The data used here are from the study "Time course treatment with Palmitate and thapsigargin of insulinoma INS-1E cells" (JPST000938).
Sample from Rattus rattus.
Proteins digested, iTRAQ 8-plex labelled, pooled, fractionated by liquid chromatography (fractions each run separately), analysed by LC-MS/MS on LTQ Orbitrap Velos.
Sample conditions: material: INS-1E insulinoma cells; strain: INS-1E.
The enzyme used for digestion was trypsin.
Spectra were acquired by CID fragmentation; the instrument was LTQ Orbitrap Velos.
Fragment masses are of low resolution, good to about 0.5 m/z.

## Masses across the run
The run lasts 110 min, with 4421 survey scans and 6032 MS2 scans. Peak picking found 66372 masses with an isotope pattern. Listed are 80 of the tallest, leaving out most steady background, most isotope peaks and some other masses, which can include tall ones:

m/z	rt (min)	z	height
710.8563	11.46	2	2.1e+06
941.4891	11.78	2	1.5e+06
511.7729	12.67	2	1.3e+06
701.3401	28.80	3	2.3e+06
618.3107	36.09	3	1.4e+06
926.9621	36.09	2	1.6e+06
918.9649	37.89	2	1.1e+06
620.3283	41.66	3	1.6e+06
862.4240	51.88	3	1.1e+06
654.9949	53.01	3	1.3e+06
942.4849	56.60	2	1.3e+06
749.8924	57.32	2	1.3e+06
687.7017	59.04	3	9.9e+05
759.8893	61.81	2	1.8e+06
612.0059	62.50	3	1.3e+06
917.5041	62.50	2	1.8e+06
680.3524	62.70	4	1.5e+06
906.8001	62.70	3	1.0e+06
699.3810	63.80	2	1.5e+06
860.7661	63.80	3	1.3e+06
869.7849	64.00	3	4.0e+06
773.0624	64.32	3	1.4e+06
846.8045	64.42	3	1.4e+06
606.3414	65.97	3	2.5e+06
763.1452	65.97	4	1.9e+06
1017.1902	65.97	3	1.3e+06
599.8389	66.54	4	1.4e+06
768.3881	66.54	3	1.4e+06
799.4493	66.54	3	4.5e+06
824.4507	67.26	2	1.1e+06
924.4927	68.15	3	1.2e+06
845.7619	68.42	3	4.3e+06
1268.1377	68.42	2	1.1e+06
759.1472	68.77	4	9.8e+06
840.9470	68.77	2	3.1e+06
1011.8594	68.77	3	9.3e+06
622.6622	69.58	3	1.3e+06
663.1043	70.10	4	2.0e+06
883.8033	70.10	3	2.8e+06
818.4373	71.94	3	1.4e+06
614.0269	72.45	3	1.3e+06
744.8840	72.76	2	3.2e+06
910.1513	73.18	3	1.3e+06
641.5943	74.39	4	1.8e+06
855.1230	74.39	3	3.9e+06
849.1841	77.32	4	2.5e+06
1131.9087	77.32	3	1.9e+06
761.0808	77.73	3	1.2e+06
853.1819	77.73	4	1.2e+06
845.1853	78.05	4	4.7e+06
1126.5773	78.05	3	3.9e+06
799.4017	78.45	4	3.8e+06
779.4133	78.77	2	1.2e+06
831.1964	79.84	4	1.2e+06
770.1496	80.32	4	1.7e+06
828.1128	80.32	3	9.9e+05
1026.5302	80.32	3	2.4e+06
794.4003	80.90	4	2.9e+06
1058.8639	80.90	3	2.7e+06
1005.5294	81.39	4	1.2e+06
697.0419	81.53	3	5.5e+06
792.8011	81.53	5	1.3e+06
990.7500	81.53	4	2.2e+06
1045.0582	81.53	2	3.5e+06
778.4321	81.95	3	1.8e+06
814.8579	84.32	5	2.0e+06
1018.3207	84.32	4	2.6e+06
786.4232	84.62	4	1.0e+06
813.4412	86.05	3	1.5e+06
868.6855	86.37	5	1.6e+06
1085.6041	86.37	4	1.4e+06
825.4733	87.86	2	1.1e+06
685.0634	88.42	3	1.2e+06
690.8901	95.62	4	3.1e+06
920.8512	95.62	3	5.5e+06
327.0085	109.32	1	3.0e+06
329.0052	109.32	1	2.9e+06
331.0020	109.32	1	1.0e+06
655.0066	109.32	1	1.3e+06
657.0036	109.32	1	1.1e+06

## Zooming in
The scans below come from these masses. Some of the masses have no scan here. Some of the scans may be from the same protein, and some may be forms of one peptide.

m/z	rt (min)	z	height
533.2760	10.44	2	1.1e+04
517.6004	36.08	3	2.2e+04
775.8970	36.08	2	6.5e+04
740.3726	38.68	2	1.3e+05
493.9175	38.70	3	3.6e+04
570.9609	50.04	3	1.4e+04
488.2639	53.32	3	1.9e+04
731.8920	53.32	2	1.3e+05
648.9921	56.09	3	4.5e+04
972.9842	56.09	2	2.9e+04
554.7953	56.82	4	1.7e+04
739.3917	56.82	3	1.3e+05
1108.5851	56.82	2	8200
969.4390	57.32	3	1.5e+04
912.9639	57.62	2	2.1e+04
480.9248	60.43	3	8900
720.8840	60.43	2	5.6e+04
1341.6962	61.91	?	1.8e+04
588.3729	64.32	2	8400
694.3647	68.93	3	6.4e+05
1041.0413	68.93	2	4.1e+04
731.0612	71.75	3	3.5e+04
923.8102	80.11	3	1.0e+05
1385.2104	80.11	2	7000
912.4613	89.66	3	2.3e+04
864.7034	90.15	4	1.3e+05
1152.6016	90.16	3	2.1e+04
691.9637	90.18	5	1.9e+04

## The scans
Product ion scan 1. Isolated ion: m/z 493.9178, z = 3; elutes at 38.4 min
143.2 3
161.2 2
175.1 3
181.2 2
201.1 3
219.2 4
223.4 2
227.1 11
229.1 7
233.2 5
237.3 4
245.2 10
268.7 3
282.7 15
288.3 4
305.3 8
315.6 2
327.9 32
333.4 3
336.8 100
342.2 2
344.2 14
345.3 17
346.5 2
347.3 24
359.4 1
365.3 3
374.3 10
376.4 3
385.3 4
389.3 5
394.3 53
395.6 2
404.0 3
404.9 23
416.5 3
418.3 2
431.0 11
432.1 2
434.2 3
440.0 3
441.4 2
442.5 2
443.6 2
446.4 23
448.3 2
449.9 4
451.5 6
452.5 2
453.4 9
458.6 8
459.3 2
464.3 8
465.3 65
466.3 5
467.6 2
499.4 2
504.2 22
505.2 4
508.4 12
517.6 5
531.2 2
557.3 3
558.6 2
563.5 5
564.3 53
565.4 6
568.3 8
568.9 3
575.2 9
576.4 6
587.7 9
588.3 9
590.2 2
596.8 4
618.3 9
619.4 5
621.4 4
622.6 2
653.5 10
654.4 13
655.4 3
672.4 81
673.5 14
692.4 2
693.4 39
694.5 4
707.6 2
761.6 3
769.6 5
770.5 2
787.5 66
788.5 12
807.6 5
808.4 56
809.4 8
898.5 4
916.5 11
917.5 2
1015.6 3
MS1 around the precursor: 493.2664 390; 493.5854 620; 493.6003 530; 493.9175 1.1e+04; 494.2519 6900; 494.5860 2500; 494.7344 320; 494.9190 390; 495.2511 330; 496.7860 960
Putative peptide: [+304.2054]-C[+57.0215]VEDPETGLR
Certainty: 99%
Peak identities: {"y1": 175.1, "b2^2": 282.7, "y6-18^2": 327.9, "y6^2": 336.8, "y3": 345.3, "b3^2": 347.3, "y7^2": 394.3, "b4^2": 404.9, "y4": 446.4, "b5^2": 453.4, "y8^2": 458.6, "b1": 465.3, "b1 M+1": 466.3, "y9^2": 508.4, "b2": 564.3, "b2 M+1": 565.4, "b7^2": 568.3, "y5": 575.2, "b8^2": 596.8, "b9^2": 653.5, "y6-18": 654.4, "y6": 672.4, "y6 M+1": 673.5, "b3": 693.4, "b3 M+1": 694.5, "y7": 787.5, "y7 M+1": 788.5, "b4": 808.4, "b4 M+1": 809.4, "y8-18": 898.5, "y8": 916.5, "y8 M+1": 917.5, "y9": 1015.6}

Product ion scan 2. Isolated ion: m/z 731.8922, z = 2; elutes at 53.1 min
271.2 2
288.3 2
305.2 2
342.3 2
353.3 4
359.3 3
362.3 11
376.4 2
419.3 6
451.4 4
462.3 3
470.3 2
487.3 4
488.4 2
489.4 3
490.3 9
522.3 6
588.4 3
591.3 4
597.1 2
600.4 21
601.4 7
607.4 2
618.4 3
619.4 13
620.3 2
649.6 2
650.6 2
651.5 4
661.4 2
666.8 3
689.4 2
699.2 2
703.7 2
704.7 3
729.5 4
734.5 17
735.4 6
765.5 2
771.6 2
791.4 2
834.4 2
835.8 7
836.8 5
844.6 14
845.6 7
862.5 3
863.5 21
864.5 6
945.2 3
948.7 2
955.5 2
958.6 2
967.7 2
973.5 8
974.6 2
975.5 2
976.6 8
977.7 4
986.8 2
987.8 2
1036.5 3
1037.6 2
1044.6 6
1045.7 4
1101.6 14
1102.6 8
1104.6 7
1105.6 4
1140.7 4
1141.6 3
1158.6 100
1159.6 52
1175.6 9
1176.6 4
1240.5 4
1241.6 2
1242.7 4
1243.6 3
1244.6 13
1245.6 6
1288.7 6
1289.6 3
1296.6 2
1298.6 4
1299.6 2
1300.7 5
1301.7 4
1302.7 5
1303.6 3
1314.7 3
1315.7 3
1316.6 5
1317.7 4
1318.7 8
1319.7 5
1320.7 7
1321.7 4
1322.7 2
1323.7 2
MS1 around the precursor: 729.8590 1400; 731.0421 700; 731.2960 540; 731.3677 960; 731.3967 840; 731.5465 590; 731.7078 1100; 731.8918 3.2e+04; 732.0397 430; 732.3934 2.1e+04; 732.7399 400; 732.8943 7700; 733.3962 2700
Putative peptide: [+304.2054]-GGAEDELQALR
Certainty: 99%
Peak identities: {"y2": 288.3, "y3": 359.3, "b1": 362.3, "b2": 419.3, "a3": 462.3, "b3": 490.3, "a4": 591.3, "y5": 600.4, "b4": 619.4, "b4 M+1": 620.3, "y6": 729.5, "b5": 734.5, "b5 M+1": 735.4, "y7": 844.6, "b6": 863.5, "b6 M+1": 864.5, "y8-18": 955.5, "y8": 973.5, "y8 M+1": 974.6, "b7": 976.6, "b7 M+1": 977.7, "y9": 1044.6, "y9 M+1": 1045.7, "y10": 1101.6, "y10 M+1": 1102.6, "b8": 1104.6, "b8 M+1": 1105.6, "b9-17": 1158.6, "b9-17 M+1": 1159.6, "b9": 1175.6, "b9 M+1": 1176.6, "b10": 1288.7, "b10 M+1": 1289.6}

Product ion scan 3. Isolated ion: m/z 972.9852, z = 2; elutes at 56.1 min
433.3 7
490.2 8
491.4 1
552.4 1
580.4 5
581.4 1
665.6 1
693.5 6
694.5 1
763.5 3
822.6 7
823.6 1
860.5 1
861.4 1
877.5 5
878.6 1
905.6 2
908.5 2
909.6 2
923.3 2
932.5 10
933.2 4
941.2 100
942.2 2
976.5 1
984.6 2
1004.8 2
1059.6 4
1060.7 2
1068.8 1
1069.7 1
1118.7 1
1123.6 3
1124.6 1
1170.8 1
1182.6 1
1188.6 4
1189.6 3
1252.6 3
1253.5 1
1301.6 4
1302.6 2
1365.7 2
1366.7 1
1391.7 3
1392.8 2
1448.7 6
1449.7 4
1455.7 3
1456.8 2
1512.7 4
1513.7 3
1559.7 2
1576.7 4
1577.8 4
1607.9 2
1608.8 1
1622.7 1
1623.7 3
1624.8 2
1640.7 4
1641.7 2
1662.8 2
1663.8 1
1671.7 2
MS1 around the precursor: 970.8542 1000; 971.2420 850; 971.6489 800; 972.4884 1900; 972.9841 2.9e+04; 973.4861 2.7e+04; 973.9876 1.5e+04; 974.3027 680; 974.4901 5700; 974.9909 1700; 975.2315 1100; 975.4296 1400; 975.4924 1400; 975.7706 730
Putative peptide: [+304.2054]-QFIEM[+15.9949]VNGTDSEVR
Certainty: 99%
Peak identities: {"b1": 433.3, "y4": 490.2, "y4 M+1": 491.4, "b2": 580.4, "b2 M+1": 581.4, "b3": 693.5, "b3 M+1": 694.5, "y7": 763.5, "b4": 822.6, "b4 M+1": 823.6, "y8": 877.5, "y8 M+1": 878.6, "y10": 1123.6, "y10 M+1": 1124.6, "b7": 1182.6, "y11": 1252.6, "y11 M+1": 1253.5, "b10": 1455.7, "b10 M+1": 1456.8, "y13": 1512.7, "y13 M+1": 1513.7}

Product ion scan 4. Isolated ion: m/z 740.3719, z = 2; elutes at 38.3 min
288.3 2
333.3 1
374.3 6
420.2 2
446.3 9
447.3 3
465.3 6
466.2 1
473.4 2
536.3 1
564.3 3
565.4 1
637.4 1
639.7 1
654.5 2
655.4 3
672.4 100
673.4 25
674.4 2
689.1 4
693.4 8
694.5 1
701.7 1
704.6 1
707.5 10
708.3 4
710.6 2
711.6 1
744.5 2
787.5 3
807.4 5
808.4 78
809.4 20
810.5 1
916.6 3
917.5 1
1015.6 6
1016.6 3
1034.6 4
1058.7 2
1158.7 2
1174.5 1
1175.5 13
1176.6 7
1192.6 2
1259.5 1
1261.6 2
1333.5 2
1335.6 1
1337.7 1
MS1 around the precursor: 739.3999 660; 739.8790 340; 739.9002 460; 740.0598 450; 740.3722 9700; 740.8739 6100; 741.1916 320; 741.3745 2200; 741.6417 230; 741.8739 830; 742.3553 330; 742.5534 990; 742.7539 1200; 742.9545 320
The same neutral mass as scan 1, at another charge and at about the same time. Shared peaks include scan 1's b2, b3, b4, y4, y6, y7, y8 and y9.
Putative peptide: [+304.2054]-C[+57.0215]VEDPETGLR
Certainty: 99%
Peak identities: {"y2": 288.3, "y4": 446.3, "y4 M+1": 447.3, "b1": 465.3, "b1 M+1": 466.2, "b2": 564.3, "b2 M+1": 565.4, "y6-18": 654.5, "y6-17": 655.4, "y6": 672.4, "y6 M+1": 673.4, "b3": 693.4, "b3 M+1": 694.5, "y7": 787.5, "b4": 808.4, "b4 M+1": 809.4, "y8": 916.6, "y8 M+1": 917.5, "y9": 1015.6, "b6": 1034.6, "b8-17": 1175.5, "b8-17 M+1": 1176.6, "b8": 1192.6}

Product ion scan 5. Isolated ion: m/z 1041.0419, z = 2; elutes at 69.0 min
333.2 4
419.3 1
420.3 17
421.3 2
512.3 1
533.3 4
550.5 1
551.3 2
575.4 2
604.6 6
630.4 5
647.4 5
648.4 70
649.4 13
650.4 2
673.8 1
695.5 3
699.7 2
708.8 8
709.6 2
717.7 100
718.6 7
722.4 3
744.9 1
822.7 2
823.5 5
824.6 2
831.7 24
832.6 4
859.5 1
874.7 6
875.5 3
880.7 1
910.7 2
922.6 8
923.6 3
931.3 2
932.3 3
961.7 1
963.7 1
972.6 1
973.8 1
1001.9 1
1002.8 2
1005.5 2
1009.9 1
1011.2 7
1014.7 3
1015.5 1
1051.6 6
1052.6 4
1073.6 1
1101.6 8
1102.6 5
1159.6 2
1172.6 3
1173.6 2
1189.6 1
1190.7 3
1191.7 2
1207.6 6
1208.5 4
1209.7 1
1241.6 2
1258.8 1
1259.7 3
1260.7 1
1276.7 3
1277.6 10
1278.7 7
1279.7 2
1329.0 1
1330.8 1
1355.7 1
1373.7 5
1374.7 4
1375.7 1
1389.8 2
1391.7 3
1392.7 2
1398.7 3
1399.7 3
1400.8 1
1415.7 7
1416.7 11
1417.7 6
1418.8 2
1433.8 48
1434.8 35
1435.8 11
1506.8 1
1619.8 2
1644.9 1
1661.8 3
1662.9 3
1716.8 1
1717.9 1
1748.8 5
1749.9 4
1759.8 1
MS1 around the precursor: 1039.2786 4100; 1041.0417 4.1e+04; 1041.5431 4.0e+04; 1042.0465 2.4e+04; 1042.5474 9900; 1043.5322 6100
Putative peptide: [+304.2054]-DLDPEREVTFLEASR
Certainty: 99%
Peak identities: {"y3": 333.2, "b1": 420.3, "b1 M+1": 421.3, "b2": 533.3, "y5": 575.4, "y10^2": 604.6, "b3-18": 630.4, "b3": 648.4, "b3 M+1": 649.4, "y12^2": 717.7, "y6": 722.4, "y7": 823.5, "y7 M+1": 824.6, "y14^2": 831.7, "y8": 922.6, "y8 M+1": 923.6, "y9": 1051.6, "y9 M+1": 1052.6, "b7": 1159.6, "y10-17": 1190.7, "y10-17 M+1": 1191.7, "y10": 1207.6, "y10 M+1": 1208.5, "y12-18": 1415.7, "y12-17": 1416.7, "y12-17 M+1": 1417.7, "y12": 1433.8, "y12 M+1": 1434.8, "b10": 1506.8, "b11": 1619.8, "y14": 1661.8, "y14 M+1": 1662.9, "b12": 1748.8, "b12 M+1": 1749.9}

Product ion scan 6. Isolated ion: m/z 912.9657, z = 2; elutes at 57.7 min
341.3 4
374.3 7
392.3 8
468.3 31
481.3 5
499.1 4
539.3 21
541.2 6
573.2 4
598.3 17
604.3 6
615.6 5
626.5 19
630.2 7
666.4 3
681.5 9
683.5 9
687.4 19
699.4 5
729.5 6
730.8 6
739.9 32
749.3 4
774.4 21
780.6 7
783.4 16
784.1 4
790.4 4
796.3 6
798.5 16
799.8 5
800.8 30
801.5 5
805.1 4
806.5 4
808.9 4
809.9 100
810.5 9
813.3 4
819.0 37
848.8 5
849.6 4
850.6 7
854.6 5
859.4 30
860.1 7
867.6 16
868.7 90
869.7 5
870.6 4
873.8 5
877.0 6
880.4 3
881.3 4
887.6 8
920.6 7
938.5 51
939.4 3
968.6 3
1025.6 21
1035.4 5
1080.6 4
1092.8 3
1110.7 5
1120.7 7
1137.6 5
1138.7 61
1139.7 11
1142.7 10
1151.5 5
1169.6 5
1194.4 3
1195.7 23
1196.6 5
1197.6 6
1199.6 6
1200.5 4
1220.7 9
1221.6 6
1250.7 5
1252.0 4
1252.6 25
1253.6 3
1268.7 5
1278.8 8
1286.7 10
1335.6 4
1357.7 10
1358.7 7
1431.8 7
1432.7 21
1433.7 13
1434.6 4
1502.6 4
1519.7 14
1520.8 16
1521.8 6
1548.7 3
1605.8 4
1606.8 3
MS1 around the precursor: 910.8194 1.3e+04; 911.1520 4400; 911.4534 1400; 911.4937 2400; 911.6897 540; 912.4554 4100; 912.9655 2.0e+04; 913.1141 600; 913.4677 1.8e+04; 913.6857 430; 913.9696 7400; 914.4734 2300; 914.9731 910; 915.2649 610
Putative peptide: [+304.2054]-YASGPSASLGGPESAVA
Certainty: 99%
Peak identities: {"b1": 468.3, "b2": 539.3, "y6": 573.2, "a3": 598.3, "b3": 626.5, "y7": 630.2, "b4": 683.5, "y8": 687.4, "b5": 780.6, "b6": 867.6, "y10": 887.6, "b7-18": 920.6, "b7": 938.5, "b7 M+1": 939.4, "b8": 1025.6, "b9-18": 1120.7, "b9": 1138.7, "b9 M+1": 1139.7, "y13": 1142.7, "b10": 1195.7, "b10 M+1": 1196.6, "y14": 1199.6, "y14 M+1": 1200.5, "b11": 1252.6, "b11 M+1": 1253.6, "y15-18": 1268.7, "y15": 1286.7, "y16": 1357.7, "y16 M+1": 1358.7}

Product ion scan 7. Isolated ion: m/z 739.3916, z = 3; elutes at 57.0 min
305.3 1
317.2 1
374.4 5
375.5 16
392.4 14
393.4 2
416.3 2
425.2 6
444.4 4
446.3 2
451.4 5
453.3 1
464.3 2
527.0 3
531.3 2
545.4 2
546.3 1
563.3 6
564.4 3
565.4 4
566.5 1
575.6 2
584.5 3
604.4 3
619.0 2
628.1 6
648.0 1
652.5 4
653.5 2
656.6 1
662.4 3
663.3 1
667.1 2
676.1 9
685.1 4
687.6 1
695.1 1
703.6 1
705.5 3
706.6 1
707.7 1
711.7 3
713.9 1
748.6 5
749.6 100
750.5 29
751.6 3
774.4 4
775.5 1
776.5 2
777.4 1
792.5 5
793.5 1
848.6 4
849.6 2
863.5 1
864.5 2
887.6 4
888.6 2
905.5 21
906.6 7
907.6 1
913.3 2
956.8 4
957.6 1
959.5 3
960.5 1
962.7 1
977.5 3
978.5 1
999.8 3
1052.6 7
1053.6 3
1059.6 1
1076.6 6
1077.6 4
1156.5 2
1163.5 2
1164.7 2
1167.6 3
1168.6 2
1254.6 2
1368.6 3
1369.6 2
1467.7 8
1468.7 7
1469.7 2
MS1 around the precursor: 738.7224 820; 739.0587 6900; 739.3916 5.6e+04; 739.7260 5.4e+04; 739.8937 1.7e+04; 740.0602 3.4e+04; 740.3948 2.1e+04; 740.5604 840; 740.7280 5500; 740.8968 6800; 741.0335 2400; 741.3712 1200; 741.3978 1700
Putative peptide: [+304.2054]-SPDTSIFDSNVPSNK[+304.2054]
Certainty: 99%
Peak identities: {"y4^2": 375.5, "b1": 392.4, "b1 M+1": 393.4, "y1": 451.4, "b7^2": 527.0, "y2": 565.4, "y2 M+1": 566.5, "b8^2": 584.5, "b3": 604.4, "b9-18^2": 619.0, "b9^2": 628.1, "y3": 652.5, "y3 M+1": 653.5, "b10-18^2": 676.1, "b10^2": 685.1, "b4": 705.5, "b4 M+1": 706.6, "y4": 749.6, "y4 M+1": 750.5, "b5": 792.5, "b5 M+1": 793.5, "y5": 848.6, "y5 M+1": 849.6, "b6-18": 887.6, "b6-18 M+1": 888.6, "b6": 905.5, "b6 M+1": 906.6, "b7": 1052.6, "b7 M+1": 1053.6, "b8": 1167.6, "b8 M+1": 1168.6, "b10": 1368.6, "b10 M+1": 1369.6, "b11": 1467.7, "b11 M+1": 1468.7}

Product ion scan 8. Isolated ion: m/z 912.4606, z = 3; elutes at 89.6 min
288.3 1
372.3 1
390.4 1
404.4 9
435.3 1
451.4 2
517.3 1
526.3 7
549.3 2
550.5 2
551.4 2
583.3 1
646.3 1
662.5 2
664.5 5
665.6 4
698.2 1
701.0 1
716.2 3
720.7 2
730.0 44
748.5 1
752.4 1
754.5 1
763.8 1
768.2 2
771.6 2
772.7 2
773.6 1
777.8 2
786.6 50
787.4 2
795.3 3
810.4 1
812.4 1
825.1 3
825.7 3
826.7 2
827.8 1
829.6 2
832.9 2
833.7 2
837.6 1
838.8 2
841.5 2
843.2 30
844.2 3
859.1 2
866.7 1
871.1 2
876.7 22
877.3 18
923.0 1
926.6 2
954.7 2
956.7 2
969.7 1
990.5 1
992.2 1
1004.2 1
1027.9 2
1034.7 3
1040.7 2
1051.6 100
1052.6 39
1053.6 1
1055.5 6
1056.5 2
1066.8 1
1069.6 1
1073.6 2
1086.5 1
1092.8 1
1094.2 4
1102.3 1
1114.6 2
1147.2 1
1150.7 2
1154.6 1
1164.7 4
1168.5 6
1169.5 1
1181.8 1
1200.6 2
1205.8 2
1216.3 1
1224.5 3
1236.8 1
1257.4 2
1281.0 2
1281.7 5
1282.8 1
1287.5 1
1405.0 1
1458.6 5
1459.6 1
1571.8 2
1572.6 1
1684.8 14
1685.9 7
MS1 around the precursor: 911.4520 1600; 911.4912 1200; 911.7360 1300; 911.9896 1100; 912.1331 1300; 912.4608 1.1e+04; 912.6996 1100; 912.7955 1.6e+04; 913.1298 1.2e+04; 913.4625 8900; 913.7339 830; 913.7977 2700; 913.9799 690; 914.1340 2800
Putative peptide: [+304.2054]-VFIM[+15.9949]DNC[+57.0215]EELIPEYLNFIR
Certainty: 99%
Peak identities: {"b1": 404.4, "y8^2": 526.3, "y4": 549.3, "b3": 664.5, "b9^2": 730.0, "b10^2": 786.6, "b11^2": 843.2, "y8": 1051.6, "y8 M+1": 1052.6, "b15^2": 1094.2, "y9": 1164.7, "b7": 1200.6, "b17^2": 1224.5, "b9": 1458.6, "b9 M+1": 1459.6, "b11": 1684.8, "b11 M+1": 1685.9}

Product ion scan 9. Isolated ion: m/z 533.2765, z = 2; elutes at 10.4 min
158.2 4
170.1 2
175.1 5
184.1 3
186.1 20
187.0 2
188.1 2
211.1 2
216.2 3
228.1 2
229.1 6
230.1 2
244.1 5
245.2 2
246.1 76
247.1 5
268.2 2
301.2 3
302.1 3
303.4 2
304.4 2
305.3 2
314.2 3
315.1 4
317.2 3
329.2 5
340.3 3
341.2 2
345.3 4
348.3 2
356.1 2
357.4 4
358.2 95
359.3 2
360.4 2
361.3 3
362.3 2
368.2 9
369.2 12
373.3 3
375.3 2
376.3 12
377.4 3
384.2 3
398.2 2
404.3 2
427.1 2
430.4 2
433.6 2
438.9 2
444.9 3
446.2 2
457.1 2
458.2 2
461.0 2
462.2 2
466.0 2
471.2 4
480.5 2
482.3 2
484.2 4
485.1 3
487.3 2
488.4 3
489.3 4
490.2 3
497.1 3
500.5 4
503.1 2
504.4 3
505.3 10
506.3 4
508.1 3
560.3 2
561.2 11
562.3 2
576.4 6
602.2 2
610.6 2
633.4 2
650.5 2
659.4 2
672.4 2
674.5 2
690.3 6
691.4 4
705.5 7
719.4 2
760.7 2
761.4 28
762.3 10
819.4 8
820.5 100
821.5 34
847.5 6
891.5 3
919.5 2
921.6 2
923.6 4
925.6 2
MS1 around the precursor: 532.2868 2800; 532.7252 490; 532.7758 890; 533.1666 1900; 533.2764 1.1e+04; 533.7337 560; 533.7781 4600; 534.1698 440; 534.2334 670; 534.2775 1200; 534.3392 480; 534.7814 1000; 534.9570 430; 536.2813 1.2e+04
Putative peptide: [+304.2054]-AEAEDAR
Certainty: 99%
Peak identities: {"y1-17": 158.2, "y1": 175.1, "y2-17": 229.1, "y2": 246.1, "a1": 348.3, "y3": 361.3, "b1": 376.3, "b1 M+1": 377.4, "b2-18": 487.3, "b2": 505.3, "b2 M+1": 506.3, "y5": 561.2, "y5 M+1": 562.3, "b3": 576.4, "y6-18": 672.4, "y6": 690.3, "b4": 705.5, "b5": 820.5, "b5 M+1": 821.5, "b6": 891.5}

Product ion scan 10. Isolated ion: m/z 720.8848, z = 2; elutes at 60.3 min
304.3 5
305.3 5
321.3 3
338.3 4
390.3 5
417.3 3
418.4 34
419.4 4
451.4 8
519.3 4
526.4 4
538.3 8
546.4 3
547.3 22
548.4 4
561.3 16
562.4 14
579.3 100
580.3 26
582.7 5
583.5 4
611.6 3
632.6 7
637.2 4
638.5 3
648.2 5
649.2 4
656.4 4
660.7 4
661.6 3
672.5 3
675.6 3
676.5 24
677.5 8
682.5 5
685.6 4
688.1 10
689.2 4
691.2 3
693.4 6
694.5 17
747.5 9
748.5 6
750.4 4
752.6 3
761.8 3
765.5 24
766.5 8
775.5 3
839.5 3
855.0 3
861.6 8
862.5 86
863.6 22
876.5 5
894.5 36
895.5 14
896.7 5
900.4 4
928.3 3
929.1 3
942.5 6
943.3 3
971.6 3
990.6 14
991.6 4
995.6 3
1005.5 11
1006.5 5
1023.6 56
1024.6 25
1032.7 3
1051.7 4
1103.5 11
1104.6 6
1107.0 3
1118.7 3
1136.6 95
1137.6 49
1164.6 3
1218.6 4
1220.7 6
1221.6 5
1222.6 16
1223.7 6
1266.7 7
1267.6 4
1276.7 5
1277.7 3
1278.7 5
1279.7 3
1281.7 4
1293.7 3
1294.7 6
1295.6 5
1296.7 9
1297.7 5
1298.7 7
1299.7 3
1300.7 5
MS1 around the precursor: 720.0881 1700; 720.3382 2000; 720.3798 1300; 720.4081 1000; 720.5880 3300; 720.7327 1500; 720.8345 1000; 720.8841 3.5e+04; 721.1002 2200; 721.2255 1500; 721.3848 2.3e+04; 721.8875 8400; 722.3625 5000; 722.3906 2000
Putative peptide: [+304.2054]-LEEADQLYR
Certainty: 99%
Peak identities: {"y2-17": 321.3, "y2": 338.3, "a1": 390.3, "b1": 418.4, "b1 M+1": 419.4, "y3": 451.4, "b2": 547.3, "b2 M+1": 548.4, "y4": 579.3, "y4 M+1": 580.3, "b3": 676.5, "b3 M+1": 677.5, "y5": 694.5, "b4": 747.5, "y6": 765.5, "y6 M+1": 766.5, "b5": 862.5, "b5 M+1": 863.6, "y7-18": 876.5, "y7": 894.5, "y7 M+1": 895.5, "b6": 990.6, "b6 M+1": 991.6, "y8-18": 1005.5, "y8": 1023.6, "y8 M+1": 1024.6, "b8": 1266.7, "b8 M+1": 1267.6}

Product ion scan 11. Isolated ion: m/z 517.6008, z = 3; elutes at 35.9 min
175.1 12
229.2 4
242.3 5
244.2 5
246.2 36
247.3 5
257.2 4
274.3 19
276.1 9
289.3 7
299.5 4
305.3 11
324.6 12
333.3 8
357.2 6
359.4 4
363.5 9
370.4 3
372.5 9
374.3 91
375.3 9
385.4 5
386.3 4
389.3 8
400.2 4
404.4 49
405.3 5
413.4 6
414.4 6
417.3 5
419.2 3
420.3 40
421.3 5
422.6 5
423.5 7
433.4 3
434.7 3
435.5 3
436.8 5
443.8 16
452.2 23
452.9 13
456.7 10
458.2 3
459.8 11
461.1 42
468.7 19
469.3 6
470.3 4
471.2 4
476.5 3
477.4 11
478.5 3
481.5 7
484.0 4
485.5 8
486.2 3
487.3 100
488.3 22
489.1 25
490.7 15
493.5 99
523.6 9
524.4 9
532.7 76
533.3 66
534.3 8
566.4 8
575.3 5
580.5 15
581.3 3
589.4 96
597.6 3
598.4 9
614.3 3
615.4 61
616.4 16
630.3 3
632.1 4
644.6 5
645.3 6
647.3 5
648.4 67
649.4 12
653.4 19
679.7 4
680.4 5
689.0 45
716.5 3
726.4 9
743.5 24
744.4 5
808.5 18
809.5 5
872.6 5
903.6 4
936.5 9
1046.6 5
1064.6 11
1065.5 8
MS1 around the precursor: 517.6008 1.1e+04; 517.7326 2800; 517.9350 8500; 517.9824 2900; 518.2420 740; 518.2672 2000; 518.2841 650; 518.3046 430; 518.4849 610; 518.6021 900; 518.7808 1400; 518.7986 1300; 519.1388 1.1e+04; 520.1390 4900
Putative peptide: [+304.2054]-DLDC[+57.0215]QQLQAR
Certainty: 99%
Peak identities: {"y1": 175.1, "y2-17": 229.2, "y2": 246.2, "y3-17": 357.2, "y6^2": 372.5, "y3": 374.3, "y3 M+1": 375.3, "b1": 420.3, "b1 M+1": 421.3, "y7^2": 452.2, "b5-18^2": 459.8, "b5^2": 468.7, "y4": 487.3, "y4 M+1": 488.3, "b6^2": 532.7, "y9^2": 566.4, "b7-18^2": 580.5, "b7^2": 589.4, "y5-17": 598.4, "y5": 615.4, "y5 M+1": 616.4, "b3": 648.4, "b3 M+1": 649.4, "b8^2": 653.4, "b9^2": 689.0, "y6-17": 726.4, "y6": 743.5, "y6 M+1": 744.4, "b4": 808.5, "b4 M+1": 809.5, "y7": 903.6, "b5": 936.5, "b6-18": 1046.6, "b6": 1064.6, "b6 M+1": 1065.5}

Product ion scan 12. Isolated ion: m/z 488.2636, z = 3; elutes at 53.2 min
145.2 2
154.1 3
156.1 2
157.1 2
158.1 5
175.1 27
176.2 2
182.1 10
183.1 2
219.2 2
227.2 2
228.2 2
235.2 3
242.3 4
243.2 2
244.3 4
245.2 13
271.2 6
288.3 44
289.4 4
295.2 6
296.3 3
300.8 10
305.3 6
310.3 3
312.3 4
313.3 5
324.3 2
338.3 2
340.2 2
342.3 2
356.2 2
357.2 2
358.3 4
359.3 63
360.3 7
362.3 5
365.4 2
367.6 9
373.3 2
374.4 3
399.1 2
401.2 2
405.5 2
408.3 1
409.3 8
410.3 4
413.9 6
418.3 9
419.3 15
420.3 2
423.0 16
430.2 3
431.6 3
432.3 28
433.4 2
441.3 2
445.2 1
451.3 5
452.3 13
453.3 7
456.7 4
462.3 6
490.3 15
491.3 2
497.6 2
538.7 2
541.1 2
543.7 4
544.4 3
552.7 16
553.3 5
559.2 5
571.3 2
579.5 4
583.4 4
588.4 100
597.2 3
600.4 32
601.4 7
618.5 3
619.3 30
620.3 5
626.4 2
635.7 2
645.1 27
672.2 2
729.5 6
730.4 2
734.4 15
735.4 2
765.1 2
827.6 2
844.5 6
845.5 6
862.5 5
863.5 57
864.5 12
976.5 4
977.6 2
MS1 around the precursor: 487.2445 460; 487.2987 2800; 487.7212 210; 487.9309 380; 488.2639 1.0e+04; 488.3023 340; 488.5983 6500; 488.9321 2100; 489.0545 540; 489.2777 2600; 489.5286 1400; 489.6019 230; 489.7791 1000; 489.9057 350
Same neutral mass as scan 2, at another charge and at about the same time. The peaks in common include that scan's b5, b6, b7, y2, y3, y5, y6 and y7.
Putative peptide: [+304.2054]-GGAEDELQALR
Certainty: 99%
Peak identities: {"y1": 175.1, "y2-17": 271.2, "y2": 288.3, "y5^2": 300.8, "y3": 359.3, "y3 M+1": 360.3, "b1": 362.3, "b5^2": 367.6, "b2": 419.3, "b2 M+1": 420.3, "y7^2": 423.0, "b6^2": 432.3, "a3": 462.3, "b3": 490.3, "b3 M+1": 491.3, "b8^2": 552.7, "b9^2": 588.4, "y5": 600.4, "b4": 619.3, "b4 M+1": 620.3, "b10^2": 645.1, "y6": 729.5, "y6 M+1": 730.4, "b5": 734.4, "b5 M+1": 735.4, "y7": 844.5, "b6": 863.5, "b6 M+1": 864.5, "b7": 976.5, "b7 M+1": 977.6}

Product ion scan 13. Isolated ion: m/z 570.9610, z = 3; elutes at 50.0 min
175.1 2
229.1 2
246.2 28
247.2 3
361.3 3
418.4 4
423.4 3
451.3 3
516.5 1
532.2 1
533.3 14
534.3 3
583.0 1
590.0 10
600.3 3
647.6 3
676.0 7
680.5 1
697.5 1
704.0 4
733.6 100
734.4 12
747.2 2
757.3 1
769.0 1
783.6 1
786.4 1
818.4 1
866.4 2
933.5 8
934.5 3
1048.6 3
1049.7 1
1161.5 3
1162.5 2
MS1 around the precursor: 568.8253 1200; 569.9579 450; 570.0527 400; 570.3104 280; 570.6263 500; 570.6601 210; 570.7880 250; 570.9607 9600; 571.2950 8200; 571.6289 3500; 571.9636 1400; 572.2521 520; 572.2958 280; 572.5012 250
Putative peptide: [+304.2054]-IDFGEAARADDAR
Certainty: 99%
Peak identities: {"y1": 175.1, "y2": 246.2, "y3": 361.3, "b1": 418.4, "y8^2": 423.4, "b2": 533.3, "b2 M+1": 534.3, "y11^2": 590.0, "y12^2": 647.6, "b10^2": 676.0, "b11^2": 733.6, "b5": 866.4, "y11-17": 1161.5, "y11-17 M+1": 1162.5}

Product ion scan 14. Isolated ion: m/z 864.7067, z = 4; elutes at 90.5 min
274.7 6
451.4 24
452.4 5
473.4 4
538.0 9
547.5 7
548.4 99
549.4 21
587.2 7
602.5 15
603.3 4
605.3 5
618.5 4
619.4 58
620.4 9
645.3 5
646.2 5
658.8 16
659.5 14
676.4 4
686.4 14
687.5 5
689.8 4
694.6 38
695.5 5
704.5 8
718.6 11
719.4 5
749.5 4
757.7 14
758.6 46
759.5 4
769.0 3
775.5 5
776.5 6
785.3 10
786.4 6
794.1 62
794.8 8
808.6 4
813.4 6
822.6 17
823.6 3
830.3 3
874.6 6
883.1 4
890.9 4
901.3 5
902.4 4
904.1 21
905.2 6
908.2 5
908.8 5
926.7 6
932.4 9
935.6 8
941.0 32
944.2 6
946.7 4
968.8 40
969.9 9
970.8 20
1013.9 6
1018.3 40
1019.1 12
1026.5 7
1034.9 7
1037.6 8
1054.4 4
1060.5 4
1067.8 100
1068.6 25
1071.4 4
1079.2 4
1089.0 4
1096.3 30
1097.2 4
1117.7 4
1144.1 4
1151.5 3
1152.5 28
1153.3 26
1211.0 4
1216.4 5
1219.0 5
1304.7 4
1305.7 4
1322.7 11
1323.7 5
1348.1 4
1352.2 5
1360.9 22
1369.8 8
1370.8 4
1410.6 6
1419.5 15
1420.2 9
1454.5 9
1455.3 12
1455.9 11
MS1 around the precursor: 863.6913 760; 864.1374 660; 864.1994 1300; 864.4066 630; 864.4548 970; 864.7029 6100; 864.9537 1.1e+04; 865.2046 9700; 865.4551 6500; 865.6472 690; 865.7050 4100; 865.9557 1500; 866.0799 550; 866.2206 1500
Putative peptide: [+304.2054]-DGHFALEELAQAGYEVVGLDW[+31.9898]TVAPK[+304.2054]
Certainty: 85%
Peak identities: {"y1": 451.4, "y1 M+1": 452.4, "b7^2": 538.0, "y2": 548.4, "y2 M+1": 549.4, "b8^2 or y3-17": 602.5, "y3": 619.4, "y3 M+1": 620.4, "b9^2": 658.8, "b10^2": 694.6, "y4": 718.6, "y4 M+1": 719.4, "b11^2": 758.6, "b12^2": 794.1, "b13^2": 822.6, "b14^2": 904.1, "y14^2": 935.6, "b15^2": 968.8, "y15^2": 970.8, "b16^2": 1018.3, "y6": 1037.6, "b17^2": 1067.8, "b18^2": 1096.3, "y7 or b19^2": 1152.5, "y9": 1322.7, "y9 M+1": 1323.7, "b22-18^2": 1360.9, "b23^2": 1419.5, "b24^2": 1454.5}

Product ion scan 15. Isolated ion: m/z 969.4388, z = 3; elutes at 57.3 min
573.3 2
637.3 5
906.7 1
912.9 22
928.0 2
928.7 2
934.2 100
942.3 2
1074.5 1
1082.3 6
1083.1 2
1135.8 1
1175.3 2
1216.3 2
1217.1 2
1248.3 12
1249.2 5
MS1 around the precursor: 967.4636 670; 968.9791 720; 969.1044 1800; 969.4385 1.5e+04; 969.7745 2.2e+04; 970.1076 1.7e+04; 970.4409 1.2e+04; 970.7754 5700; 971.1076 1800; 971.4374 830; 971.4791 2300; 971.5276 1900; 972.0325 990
Putative peptide: no confident match

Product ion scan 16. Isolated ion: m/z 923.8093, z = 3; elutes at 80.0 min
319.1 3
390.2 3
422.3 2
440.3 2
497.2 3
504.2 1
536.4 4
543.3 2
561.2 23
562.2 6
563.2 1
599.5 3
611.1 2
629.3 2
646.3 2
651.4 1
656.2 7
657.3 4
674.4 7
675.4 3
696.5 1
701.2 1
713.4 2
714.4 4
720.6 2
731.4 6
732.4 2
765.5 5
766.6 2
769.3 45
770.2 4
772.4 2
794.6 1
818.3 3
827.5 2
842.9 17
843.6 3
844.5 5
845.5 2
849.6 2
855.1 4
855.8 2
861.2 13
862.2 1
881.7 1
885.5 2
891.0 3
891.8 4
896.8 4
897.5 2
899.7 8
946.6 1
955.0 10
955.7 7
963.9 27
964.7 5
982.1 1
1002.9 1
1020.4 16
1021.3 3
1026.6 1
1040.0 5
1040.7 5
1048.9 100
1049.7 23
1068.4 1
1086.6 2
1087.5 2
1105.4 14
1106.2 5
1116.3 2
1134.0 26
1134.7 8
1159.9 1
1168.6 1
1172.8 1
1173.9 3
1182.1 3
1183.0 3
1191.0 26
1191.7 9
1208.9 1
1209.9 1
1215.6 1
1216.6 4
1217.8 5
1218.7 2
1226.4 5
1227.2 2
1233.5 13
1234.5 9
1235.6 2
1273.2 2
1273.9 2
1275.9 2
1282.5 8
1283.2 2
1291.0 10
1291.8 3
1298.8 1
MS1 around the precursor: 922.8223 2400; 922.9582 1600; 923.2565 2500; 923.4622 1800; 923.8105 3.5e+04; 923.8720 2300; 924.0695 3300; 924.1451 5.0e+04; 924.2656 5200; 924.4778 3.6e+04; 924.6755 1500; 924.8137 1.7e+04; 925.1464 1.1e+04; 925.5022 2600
Putative peptide: [+42.0106]-M[+15.9949]EANGLGLQNFPELK[+304.2054]NDTFLR
Certainty: 99%
Peak identities: {"b2": 319.1, "b3": 390.2, "y4": 536.4, "b5-18": 543.3, "b5": 561.2, "b5 M+1": 562.2, "b6": 674.4, "b6 M+1": 675.4, "b7-17": 714.4, "b7": 731.4, "b7 M+1": 732.4, "y6": 765.5, "y6 M+1": 766.6, "y10^2": 769.3, "y11^2": 842.9, "b8": 844.5, "b8 M+1": 845.5, "y20^3": 861.2, "y12^2": 899.7, "y13-18^2 or y13-17^2": 955.0, "y13^2": 963.9, "y14^2": 1020.4, "y15^2": 1048.9, "y16^2": 1105.4, "y17^2": 1134.0, "y18^2": 1191.0, "y19^2": 1226.4, "b11": 1233.5, "b11 M+1": 1234.5, "y20^2": 1291.0}

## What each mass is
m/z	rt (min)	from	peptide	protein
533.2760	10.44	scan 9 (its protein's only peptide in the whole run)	[+304.2054]-AEAEDAR	Spag9 (rests on one peptide)
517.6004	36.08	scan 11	[+304.2054]-DLDC[+57.0215]QQLQAR	Eea1
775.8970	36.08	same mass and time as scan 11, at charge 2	[+304.2054]-DLDC[+57.0215]QQLQAR	Eea1
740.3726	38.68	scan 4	[+304.2054]-C[+57.0215]VEDPETGLR	Plec
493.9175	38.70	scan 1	[+304.2054]-C[+57.0215]VEDPETGLR	Plec
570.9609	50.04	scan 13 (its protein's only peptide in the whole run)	[+304.2054]-IDFGEAARADDAR	Gnai3 (rests on one peptide)
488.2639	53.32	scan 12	[+304.2054]-GGAEDELQALR	Plec
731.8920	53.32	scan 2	[+304.2054]-GGAEDELQALR	Plec
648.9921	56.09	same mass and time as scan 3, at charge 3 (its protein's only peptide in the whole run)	[+304.2054]-QFIEM[+15.9949]VNGTDSEVR	Ranbp9 (rests on one peptide)
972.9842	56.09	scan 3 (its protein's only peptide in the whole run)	[+304.2054]-QFIEM[+15.9949]VNGTDSEVR	Ranbp9 (rests on one peptide)
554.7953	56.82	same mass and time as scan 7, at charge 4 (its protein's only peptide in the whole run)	[+304.2054]-SPDTSIFDSNVPSNK[+304.2054]	Zc3h14 (rests on one peptide)
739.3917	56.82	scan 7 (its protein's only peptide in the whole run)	[+304.2054]-SPDTSIFDSNVPSNK[+304.2054]	Zc3h14 (rests on one peptide)
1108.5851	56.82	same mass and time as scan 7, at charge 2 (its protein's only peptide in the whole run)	[+304.2054]-SPDTSIFDSNVPSNK[+304.2054]	Zc3h14 (rests on one peptide)
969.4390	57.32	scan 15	not assigned	-
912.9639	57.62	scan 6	[+304.2054]-YASGPSASLGGPESAVA	Plec
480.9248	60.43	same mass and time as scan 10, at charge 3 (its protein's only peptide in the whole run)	[+304.2054]-LEEADQLYR	Tmtc3 (rests on one peptide)
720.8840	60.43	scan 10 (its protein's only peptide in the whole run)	[+304.2054]-LEEADQLYR	Tmtc3 (rests on one peptide)
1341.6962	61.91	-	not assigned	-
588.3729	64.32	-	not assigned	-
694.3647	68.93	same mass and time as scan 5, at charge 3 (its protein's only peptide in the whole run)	[+304.2054]-DLDPEREVTFLEASR	Rab4b (rests on one peptide)
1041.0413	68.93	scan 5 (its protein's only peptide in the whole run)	[+304.2054]-DLDPEREVTFLEASR	Rab4b (rests on one peptide)
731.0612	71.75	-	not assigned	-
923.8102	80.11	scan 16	[+42.0106]-M[+15.9949]EANGLGLQNFPELK[+304.2054]NDTFLR	Urod
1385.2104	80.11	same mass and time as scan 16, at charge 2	[+42.0106]-M[+15.9949]EANGLGLQNFPELK[+304.2054]NDTFLR	Urod
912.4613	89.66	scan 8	[+304.2054]-VFIM[+15.9949]DNC[+57.0215]EELIPEYLNFIR	Hsp90aa1
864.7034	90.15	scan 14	[+304.2054]-DGHFALEELAQAGYEVVGLDW[+31.9898]TVAPK[+304.2054]	Urod
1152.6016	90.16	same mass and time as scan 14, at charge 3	[+304.2054]-DGHFALEELAQAGYEVVGLDW[+31.9898]TVAPK[+304.2054]	Urod
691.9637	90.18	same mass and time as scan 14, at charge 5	[+304.2054]-DGHFALEELAQAGYEVVGLDW[+31.9898]TVAPK[+304.2054]	Urod

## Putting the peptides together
- Scans 1, 2, 4, 6 and 12: 3 peptides of Plectin (Plec, P30427, Rattus norvegicus). These scans cover residues 1609-1619, 3011-3020 and 4671-4687 of its 4687 residues.
- Scans 14 and 16: 2 peptides of Uroporphyrinogen decarboxylase (Urod, A0A9K3Y7K6, Rattus norvegicus). These scans cover residues 1-21 and 264-289 of its 367 residues.